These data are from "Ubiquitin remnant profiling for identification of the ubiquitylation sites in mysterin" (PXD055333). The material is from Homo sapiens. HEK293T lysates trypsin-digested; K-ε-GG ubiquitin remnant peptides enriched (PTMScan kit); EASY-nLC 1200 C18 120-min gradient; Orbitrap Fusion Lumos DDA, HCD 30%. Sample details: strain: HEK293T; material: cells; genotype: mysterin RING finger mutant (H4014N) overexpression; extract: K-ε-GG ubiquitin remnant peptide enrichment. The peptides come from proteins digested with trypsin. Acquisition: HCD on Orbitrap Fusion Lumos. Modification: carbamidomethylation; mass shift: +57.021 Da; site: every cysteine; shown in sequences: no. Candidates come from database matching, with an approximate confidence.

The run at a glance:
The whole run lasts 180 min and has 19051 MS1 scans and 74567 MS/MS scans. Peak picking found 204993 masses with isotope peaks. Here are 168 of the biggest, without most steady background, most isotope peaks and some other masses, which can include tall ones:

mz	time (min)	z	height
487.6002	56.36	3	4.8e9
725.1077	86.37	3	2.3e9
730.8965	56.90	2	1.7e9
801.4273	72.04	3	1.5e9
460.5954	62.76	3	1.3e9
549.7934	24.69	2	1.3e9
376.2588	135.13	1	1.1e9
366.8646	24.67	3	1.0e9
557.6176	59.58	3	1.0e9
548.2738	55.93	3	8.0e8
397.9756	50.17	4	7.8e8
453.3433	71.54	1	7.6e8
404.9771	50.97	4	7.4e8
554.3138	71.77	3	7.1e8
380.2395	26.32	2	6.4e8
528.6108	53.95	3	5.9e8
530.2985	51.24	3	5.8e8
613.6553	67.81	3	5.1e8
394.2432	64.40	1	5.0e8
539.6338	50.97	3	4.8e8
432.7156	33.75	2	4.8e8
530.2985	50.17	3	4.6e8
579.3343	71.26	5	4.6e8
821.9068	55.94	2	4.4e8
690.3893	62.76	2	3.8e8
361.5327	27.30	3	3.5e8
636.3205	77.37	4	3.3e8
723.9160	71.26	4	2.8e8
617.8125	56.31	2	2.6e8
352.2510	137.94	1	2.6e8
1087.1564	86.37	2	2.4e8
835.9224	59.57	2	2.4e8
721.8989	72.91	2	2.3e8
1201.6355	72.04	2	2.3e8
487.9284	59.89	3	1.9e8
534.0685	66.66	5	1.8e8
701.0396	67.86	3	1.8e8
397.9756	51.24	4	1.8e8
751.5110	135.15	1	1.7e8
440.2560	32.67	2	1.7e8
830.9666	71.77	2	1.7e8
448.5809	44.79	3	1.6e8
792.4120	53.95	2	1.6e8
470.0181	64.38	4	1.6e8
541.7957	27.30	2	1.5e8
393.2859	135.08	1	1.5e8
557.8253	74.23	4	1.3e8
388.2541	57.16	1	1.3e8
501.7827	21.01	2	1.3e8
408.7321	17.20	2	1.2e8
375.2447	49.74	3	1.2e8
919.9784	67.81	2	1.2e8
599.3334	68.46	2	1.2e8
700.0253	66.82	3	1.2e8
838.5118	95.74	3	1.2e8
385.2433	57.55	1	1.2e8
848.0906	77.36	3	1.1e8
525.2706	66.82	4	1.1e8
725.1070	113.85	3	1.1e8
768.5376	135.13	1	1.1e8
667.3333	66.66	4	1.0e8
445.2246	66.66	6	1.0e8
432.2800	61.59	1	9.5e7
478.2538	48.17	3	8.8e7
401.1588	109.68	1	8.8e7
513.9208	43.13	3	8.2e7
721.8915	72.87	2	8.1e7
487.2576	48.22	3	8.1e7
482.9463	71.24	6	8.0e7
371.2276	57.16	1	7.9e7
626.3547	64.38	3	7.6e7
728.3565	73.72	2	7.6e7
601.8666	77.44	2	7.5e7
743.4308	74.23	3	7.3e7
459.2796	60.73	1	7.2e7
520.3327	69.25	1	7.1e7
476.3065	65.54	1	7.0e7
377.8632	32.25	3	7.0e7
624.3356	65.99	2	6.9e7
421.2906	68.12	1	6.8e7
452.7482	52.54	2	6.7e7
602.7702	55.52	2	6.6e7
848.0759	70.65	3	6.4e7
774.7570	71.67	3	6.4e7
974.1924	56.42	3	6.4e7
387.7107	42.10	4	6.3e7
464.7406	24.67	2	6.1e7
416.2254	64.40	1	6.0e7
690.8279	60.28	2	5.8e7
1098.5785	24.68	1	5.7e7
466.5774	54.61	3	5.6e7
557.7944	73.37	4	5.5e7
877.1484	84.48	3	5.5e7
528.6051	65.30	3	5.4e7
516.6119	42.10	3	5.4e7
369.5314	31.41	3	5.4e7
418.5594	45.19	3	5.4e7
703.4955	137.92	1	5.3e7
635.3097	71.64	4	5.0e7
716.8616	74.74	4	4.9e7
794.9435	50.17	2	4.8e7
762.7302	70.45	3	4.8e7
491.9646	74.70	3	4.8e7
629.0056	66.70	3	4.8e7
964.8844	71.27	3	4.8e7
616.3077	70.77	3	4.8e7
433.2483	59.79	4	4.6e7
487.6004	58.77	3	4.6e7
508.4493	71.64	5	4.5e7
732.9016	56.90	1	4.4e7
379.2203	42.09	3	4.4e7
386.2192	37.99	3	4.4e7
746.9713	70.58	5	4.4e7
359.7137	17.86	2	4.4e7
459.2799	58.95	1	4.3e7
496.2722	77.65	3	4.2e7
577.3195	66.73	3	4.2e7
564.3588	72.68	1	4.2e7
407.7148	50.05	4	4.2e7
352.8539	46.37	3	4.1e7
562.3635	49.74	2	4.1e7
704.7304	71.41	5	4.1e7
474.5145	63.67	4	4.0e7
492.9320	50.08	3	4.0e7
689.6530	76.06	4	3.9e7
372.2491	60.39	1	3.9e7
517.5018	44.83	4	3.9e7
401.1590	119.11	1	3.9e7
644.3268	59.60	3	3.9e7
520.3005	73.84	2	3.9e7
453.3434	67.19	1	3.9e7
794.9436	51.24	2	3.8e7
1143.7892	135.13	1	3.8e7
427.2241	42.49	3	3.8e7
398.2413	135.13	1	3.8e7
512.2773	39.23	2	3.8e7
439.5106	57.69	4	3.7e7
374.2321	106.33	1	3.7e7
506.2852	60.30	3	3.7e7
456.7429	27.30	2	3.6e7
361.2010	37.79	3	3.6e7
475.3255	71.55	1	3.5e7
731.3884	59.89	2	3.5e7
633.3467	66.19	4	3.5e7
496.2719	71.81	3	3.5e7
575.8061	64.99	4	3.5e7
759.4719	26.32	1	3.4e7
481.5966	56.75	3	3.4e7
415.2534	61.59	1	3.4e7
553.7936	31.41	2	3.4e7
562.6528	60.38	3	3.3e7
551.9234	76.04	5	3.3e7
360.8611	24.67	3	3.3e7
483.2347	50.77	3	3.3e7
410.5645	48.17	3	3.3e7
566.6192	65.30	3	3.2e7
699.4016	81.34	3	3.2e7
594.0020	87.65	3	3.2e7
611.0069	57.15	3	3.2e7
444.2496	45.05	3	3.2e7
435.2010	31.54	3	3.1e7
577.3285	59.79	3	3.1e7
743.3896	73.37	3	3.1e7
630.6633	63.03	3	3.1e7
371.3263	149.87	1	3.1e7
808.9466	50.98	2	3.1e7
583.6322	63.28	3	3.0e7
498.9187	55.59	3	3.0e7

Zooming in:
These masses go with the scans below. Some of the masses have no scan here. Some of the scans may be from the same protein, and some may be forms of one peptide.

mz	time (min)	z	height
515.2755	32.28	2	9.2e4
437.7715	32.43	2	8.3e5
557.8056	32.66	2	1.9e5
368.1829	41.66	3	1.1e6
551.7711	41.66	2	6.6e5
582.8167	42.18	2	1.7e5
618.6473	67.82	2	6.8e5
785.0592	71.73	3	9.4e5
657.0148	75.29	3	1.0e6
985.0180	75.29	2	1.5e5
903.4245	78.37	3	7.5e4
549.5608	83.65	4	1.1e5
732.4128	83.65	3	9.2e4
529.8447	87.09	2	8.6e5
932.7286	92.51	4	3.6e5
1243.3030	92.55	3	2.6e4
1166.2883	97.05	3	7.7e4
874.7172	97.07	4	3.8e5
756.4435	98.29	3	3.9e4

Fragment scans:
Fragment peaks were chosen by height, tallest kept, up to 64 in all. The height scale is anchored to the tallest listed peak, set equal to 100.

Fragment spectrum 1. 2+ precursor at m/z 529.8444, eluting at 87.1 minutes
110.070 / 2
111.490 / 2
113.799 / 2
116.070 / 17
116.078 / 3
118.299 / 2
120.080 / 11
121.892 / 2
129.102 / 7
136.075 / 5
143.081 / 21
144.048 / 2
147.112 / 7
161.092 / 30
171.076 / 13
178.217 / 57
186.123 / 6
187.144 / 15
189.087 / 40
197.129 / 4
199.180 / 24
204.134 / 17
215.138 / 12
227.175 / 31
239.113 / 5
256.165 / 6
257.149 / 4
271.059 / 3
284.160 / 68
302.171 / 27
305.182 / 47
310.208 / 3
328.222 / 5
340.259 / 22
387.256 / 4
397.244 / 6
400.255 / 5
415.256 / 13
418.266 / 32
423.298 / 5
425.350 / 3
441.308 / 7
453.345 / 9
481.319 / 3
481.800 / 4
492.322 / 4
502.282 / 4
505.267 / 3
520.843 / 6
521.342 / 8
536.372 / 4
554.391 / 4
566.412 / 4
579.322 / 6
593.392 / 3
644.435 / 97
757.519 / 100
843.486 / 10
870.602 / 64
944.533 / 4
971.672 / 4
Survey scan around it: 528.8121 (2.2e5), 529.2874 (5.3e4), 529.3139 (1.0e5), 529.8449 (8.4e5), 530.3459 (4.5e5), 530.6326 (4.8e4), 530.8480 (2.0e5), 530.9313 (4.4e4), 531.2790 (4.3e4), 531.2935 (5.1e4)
Fragment annotation:
y1 147.112
y2 204.134
y3 305.182
y4 418.266
y6 644.435
y7 757.519
y8 870.602
b2 189.087
b3 302.171
b4 415.256
y1-H2O 129.102
y2-H2O 186.123
y4-H2O 400.255
b2-H2O 171.076
b3-H2O 284.160
b4-H2O 397.244
a2 161.092
prec-H2O^2 520.843
int. TL-CO 187.144
int. TL-H2O 197.129
int. LL-CO 199.180
int. TL 215.138
int. LL 227.175
int. TLL 328.222
int. LLL 340.259
int. TLLL 441.308
int. LLLL 453.345
prec-H2O^2 M+1 521.342
Plausible peptides:
1. STLLLLLTGK: 0.99
Protein: ATP-binding cassette sub-family F member 1 (ABCF1, Q8NE71)

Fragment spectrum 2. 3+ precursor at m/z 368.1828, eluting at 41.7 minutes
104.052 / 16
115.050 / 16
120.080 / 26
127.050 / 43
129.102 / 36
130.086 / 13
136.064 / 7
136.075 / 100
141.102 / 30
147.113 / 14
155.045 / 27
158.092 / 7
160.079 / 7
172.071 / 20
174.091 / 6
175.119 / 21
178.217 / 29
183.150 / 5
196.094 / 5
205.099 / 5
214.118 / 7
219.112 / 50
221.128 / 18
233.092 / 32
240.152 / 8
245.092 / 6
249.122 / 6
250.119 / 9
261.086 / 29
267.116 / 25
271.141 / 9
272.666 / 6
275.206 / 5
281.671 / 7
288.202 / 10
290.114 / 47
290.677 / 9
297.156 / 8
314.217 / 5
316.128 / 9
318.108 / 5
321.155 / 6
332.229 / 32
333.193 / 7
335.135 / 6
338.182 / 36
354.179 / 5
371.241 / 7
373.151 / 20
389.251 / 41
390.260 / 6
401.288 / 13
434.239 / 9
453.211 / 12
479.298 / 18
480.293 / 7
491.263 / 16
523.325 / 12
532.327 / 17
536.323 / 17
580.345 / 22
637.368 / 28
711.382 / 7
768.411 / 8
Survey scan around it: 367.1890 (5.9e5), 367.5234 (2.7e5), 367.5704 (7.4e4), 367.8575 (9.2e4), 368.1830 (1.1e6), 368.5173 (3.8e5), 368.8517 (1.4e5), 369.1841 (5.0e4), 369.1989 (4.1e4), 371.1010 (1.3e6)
Fragment annotation:
y1 147.113
y2 389.251
y3 536.323
y4 637.368
y5 768.411
b2 172.071
b3 335.135
y1-H2O 129.102
y1-NH3 130.086
y2-H2O 371.241
b2-NH3 155.045
b3-NH3 318.108
int. TFK[GG] 491.263
imm. M 104.052
imm. F 120.080
imm. Y 136.075
Plausible peptides:
1. GNYMTFK[GG]K: 0.99
Protein: ATP-binding cassette sub-family F member 1 (ABCF1, Q8NE71)

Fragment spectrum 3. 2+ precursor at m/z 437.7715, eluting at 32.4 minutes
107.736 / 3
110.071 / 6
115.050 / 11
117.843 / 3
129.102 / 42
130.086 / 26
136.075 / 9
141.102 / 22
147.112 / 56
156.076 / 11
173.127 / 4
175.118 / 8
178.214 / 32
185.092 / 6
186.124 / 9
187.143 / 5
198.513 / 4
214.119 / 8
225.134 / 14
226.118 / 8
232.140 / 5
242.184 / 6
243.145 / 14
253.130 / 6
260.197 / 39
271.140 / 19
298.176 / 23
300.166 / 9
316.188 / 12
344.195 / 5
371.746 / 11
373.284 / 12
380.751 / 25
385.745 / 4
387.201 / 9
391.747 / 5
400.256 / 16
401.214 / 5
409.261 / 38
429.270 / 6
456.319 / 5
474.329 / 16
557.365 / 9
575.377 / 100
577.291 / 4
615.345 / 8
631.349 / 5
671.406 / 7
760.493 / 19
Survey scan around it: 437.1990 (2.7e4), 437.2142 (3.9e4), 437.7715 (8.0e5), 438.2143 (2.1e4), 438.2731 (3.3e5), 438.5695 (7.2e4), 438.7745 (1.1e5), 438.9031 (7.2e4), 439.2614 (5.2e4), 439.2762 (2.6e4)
Fragment annotation:
y1 147.112
y2 260.197
y3 373.284
y4 474.329
y5 575.377
y6^2 409.261
b2 300.166
b3 401.214
b5 615.345
y1-H2O 129.102
y1-NH3 130.086
y2-H2O 242.184
y4-H2O 456.319
y5-H2O 557.365
y6-H2O^2 400.256
int. TTL-H2O 298.176
int. TTL 316.188
int. K[GG]T 344.195
int. TTLL 429.270
Plausible peptides:
1. GK[GG]TTLLK: 0.70
2. GK[GG]TTILK: 0.20
Protein: ATP-binding cassette sub-family F member 1 (ABCF1, Q8NE71) (or a close relative)

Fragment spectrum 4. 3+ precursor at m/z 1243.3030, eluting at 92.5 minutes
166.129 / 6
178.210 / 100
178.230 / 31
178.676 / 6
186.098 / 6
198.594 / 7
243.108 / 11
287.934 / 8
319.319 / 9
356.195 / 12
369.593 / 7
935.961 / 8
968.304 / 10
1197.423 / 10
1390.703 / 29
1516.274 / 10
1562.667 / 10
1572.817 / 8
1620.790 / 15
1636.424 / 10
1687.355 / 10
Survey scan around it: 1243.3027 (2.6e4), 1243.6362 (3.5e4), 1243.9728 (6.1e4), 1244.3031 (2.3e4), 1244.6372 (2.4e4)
Fragment annotation:
y12 1390.703
y14 1620.790
b2 243.108
b3 356.195
Plausible peptides:
1. NQITQLESLK[GG]QLHEFAITEPLVTFQGETENR: 0.60
Protein: Centrosomal protein of 55 kDa (CEP55, Q53EZ4), if the peptide is right

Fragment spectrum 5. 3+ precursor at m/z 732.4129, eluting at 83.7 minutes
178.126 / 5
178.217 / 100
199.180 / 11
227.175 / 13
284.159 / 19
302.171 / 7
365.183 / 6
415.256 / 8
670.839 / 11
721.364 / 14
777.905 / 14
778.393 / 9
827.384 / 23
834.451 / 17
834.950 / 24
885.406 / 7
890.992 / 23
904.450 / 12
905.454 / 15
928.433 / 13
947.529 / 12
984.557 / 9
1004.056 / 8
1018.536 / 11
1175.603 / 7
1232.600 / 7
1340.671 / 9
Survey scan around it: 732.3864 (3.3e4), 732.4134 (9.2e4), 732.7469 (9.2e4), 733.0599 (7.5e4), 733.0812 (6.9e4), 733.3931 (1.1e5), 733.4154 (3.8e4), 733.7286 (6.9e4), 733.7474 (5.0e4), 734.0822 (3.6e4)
Compared with scan 1, the neutral mass is about 1136.54 Da heavier. Shared peaks include that scan's b3 and b4. Moved by the same mass: scan 1's y2 to 1340.671 (y11 here).
Fragment annotation:
y7 827.384
y8 928.433
y11 1340.671
y11^2 670.839
y12^2 721.364
y13^2 777.905
y14^2 834.451
y15^2 890.992
y16^2 947.529
b3 302.171
b4 415.256
b3-H2O 284.159
int. LL-CO 199.180
int. LL 227.175
y14^2 M+1 834.950
Plausible peptides:
1. STLLLLLTGK[GG]LTPTHGEMR: 0.99
Protein: ATP-binding cassette sub-family F member 1 (ABCF1, Q8NE71)

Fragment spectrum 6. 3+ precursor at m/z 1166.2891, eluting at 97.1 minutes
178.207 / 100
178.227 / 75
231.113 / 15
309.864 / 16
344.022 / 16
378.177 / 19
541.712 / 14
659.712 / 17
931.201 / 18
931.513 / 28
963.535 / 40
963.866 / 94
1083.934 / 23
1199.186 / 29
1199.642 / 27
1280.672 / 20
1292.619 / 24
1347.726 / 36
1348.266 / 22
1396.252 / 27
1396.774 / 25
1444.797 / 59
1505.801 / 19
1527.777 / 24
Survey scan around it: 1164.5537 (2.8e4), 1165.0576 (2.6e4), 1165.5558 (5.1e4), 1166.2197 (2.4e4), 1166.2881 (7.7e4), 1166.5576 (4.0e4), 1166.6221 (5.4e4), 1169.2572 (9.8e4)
Fragment annotation:
y12 1527.777
y24^2 1347.726
y25^2 1396.252
b2-H2O 231.113
b3-H2O 378.177
Plausible peptides:
1. FTFPDPPPLSPPVLGLHGVTFGYQGQK[GG]PLFK at M+1: 0.40
2. FTFPDPPPLSPPVLGLHGVTFGYQGQKPLFK[GG] at M+1: 0.20
Protein: ATP-binding cassette sub-family F member 1 (ABCF1, Q8NE71), if the peptide is right

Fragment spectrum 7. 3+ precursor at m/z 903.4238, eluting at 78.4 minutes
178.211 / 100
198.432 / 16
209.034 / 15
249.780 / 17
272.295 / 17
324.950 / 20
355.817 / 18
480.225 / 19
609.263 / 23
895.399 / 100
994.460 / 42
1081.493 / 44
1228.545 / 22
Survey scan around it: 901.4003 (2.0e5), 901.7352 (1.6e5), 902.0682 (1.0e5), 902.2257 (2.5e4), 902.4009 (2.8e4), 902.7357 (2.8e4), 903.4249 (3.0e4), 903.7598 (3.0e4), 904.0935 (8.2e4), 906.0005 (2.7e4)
Fragment annotation:
y4 480.225
y5 609.263
y8 895.399
y9 994.460
y10 1081.493
y11 1228.545
Plausible peptides:
1. [Gln->pyro-Glu]-QVASLK[GG]AANAAENDFSVSQAEMSSR: 0.90
Protein: ATP-binding cassette sub-family F member 1 (ABCF1, Q8NE71)

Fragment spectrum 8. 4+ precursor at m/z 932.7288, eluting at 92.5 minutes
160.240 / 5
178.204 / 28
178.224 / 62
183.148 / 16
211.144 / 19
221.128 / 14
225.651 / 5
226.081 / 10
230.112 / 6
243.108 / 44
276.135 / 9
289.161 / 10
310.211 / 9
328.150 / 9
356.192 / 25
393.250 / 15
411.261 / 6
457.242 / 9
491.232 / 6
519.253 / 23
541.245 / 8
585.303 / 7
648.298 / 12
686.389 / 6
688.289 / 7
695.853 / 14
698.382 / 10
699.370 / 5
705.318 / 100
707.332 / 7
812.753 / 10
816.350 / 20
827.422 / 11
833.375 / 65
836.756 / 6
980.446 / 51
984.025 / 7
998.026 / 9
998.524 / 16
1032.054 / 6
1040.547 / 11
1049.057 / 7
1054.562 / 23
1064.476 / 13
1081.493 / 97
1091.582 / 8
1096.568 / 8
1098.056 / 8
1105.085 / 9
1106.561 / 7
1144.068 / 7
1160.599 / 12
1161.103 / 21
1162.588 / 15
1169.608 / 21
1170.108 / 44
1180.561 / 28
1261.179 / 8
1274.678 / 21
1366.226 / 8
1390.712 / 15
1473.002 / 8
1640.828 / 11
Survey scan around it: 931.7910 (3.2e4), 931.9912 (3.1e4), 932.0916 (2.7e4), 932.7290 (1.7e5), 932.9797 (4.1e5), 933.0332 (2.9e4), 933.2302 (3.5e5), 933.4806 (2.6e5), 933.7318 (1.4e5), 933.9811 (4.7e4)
Fragment annotation:
y2 289.161
y4 519.253
y5 648.298
y6 705.318
y7 833.375
y8 980.446
y9 1081.493
y9^2 541.245
y10 1180.561
y12 1390.712
y12^2 695.853
y29^3 1162.588
b2 243.108
b3 356.192
b4 457.242
b5 585.303
b6 698.382
b7 827.422
b11^2 699.370
b16^2 998.026
b17^2 1054.562
b18^2 1105.085
b19^2 1169.608
b21^2 1274.678
y6-NH3 688.289
y7-NH3 816.350
y9-NH3 1064.476
b2-NH3 226.081
b18-NH3^2 1096.568
b19-H2O^2 1160.599
b19-NH3^2 1161.103
b23-NH3^2 1366.226
int. PL-CO 183.148
int. PL 211.144
int. TQ 230.112
int. FQ 276.135
int. PLV 310.211
int. TEP 328.150
int. PLVT 411.261
int. PLVTFQ 686.389
b16^2 M+1 998.524
b19^2 M+1 1170.108
Plausible peptides:
1. NQITQLESLK[GG]QLHEFAITEPLVTFQGETENR: 0.99
Protein: Centrosomal protein of 55 kDa (CEP55, Q53EZ4)

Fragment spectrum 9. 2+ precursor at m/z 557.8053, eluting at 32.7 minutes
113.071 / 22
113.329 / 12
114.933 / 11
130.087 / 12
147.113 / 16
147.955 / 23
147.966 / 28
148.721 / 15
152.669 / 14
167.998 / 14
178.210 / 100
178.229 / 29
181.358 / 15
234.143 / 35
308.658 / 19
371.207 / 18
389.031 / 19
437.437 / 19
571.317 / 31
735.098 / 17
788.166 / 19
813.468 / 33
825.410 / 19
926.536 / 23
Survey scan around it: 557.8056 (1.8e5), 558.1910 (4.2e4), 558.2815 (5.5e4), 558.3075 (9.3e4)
Fragment annotation:
y1 147.113
y2 234.143
y3 371.207
y5 571.317
y6 813.468
y7 926.536
y1-NH3 130.087
Plausible peptides:
1. GMLK[GG]SIHSK: 0.99
Protein: Golgi SNAP receptor complex member 1 (GOSR1, O95249)

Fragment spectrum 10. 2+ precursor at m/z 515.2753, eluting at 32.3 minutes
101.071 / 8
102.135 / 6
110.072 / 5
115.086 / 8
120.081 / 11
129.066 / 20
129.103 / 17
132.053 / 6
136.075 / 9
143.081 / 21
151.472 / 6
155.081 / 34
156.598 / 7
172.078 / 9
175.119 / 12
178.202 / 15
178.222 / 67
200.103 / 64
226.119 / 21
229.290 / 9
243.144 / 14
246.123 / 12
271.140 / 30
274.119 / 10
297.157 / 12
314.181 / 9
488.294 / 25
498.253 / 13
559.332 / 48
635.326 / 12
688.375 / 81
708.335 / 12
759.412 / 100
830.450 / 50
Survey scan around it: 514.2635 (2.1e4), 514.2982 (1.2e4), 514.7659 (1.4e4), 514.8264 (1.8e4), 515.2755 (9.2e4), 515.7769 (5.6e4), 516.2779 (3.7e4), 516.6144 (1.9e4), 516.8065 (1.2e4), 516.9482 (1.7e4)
Fragment annotation:
y1 175.119
y3 488.294
y4 559.332
y5 688.375
y6 759.412
y7 830.450
b2 129.066
b3 200.103
b4 271.140
a2 101.071
a4 243.144
int. AA-CO 115.086
int. AA 143.081
int. AK[GG] 314.181
Plausible peptides:
1. GAAAAEAK[GG]AR: 0.99
Protein: ATP-binding cassette sub-family F member 1 (ABCF1, Q8NE71)

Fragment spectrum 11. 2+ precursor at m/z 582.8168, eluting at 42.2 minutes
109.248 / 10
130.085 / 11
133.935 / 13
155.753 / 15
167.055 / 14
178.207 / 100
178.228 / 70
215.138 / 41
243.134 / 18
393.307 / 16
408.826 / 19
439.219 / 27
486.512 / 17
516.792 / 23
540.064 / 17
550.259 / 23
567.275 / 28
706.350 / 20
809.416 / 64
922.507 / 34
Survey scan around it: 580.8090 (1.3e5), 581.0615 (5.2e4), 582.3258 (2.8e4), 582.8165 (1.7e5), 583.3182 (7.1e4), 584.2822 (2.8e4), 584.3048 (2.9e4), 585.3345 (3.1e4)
Fragment annotation:
y3 439.219
y4 567.275
y5 809.416
y6 922.507
b2 243.134
y1-NH3 130.085
y4-NH3 550.259
a2 215.138
Plausible peptides:
1. ELLK[GG]QYEK: 0.99
Protein: ATP-binding cassette sub-family F member 1 (ABCF1, Q8NE71)

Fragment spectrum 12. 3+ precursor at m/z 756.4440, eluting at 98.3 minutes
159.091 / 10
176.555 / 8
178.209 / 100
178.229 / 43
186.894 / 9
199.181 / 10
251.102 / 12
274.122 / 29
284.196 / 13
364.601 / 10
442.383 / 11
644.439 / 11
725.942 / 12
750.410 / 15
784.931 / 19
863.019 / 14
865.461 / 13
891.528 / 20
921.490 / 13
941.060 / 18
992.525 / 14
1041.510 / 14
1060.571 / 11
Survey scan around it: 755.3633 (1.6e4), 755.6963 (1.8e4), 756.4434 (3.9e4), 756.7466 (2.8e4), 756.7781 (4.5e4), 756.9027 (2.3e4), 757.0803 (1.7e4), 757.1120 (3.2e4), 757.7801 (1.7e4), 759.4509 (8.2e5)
Fragment annotation:
y16^2 863.019
y17^2 891.528
y18^2 941.060
b2 274.122
Plausible peptides:
1. ICIVGPNGVGKSTLLLLLTGK[GG]: 0.30
2. ICIVGPNGVGK[GG]STLLLLLTGK: 0.30
Protein: ATP-binding cassette sub-family F member 1 (ABCF1, Q8NE71), if the peptide is right

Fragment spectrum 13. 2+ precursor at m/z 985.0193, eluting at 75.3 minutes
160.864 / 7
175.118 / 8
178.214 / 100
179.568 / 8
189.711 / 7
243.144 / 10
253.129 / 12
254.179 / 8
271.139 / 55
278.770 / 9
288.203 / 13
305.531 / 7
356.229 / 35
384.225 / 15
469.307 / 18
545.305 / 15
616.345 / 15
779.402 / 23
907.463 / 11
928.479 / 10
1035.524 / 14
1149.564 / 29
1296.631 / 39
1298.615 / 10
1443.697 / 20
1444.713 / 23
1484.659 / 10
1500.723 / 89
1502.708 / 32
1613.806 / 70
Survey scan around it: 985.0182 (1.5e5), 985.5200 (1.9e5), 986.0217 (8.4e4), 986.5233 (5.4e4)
Fragment annotation:
y1 175.118
y2 288.203
y4 545.305
y5 616.345
y6 779.402
y7 907.463
y8 1035.524
y9 1149.564
y10 1296.631
y11 1443.697
y12 1500.723
y13 1613.806
y14^2 928.479
b2 356.229
b3 469.307
Plausible peptides:
1. LK[GG]IGFFNQQYAEQLR: 0.99
Protein: ATP-binding cassette sub-family F member 1 (ABCF1, Q8NE71)

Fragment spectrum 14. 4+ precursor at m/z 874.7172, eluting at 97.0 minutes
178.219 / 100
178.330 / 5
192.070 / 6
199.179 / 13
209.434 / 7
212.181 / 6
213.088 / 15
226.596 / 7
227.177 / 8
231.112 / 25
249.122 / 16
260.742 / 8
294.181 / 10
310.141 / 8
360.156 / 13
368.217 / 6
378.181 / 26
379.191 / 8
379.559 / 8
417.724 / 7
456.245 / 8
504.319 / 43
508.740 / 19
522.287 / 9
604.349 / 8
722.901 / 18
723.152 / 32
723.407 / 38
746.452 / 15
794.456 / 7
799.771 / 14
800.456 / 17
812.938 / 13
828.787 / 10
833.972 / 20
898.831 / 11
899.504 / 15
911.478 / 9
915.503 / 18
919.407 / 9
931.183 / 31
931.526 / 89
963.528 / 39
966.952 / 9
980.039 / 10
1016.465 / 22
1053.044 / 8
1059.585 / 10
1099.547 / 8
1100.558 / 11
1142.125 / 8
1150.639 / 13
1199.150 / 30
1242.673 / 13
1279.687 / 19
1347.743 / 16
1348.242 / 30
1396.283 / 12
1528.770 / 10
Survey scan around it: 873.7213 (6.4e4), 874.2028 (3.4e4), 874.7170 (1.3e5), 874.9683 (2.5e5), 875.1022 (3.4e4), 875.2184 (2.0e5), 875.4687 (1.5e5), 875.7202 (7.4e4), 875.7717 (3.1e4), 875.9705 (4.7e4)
Fragment annotation:
y2 294.181
y4 504.319
y5 746.452
y7 931.526
y8 1059.585
y10 1279.687
y20^2 1150.639
y21^2 1199.150
y21^3 799.771
y22^2 1242.673
y22^3 828.787
y24^2 1347.743
y24^3 898.831
y25^2 1396.283
y25^3 931.183
y26^3 963.528
b2 249.122
b10 1099.547
y20-NH3^2 1142.125
b2-H2O 231.112
b3-H2O 378.181
int. PD 213.088
int. PDP 310.141
int. FPD 360.156
b10 M+1 1100.558
y24^2 M+1 1348.242
Plausible peptides:
1. FTFPDPPPLSPPVLGLHGVTFGYQGQK[GG]PLFK: 0.90
Protein: ATP-binding cassette sub-family F member 1 (ABCF1, Q8NE71)

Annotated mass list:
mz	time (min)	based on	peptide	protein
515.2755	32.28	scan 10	GAAAAEAK[GG]AR	ABCF1
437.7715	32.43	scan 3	GK[GG]TTLLK (I or L uncertain)	ABCF1 (or a close relative)
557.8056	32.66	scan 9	GMLK[GG]SIHSK	GOSR1
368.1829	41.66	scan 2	GNYMTFK[GG]K	ABCF1
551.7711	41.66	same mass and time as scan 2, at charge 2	GNYMTFK[GG]K	ABCF1
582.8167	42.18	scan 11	ELLK[GG]QYEK	ABCF1
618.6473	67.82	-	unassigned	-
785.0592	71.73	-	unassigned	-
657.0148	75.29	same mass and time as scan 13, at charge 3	LK[GG]IGFFNQQYAEQLR	ABCF1
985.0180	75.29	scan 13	LK[GG]IGFFNQQYAEQLR	ABCF1
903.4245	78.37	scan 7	[Gln->pyro-Glu]-QVASLK[GG]AANAAENDFSVSQAEMSSR	ABCF1
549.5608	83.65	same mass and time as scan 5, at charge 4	STLLLLLTGK[GG]LTPTHGEMR	ABCF1
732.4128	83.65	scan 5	STLLLLLTGK[GG]LTPTHGEMR	ABCF1
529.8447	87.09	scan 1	STLLLLLTGK	ABCF1
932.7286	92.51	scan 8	NQITQLESLK[GG]QLHEFAITEPLVTFQGETENR	CEP55
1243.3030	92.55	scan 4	NQITQLESLK[GG]QLHEFAITEPLVTFQGETENR (uncertain)	CEP55, if the peptide is right
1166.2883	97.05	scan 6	FTFPDPPPLSPPVLGLHGVTFGYQGQK[GG]PLFK at M+1 (only a guess)	ABCF1, if the peptide is right
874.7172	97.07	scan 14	FTFPDPPPLSPPVLGLHGVTFGYQGQK[GG]PLFK	ABCF1
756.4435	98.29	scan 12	ICIVGPNGVGKSTLLLLLTGK[GG] (only a guess)	ABCF1, if the peptide is right

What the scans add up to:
- Scans 1, 2, 3, 5, 7, 10, 11, 13 and 14: 9 peptides of ATP-binding cassette sub-family F member 1 (ABCF1, Q8NE71). These scans cover residues 270-294, 341-347, 423-432, 531-538, 546-553, 612-642, 665-683 and 688-702 of its 845 residues. 1 of the peptides could also come from a close relative. Scans 6 and 12 may belong here too.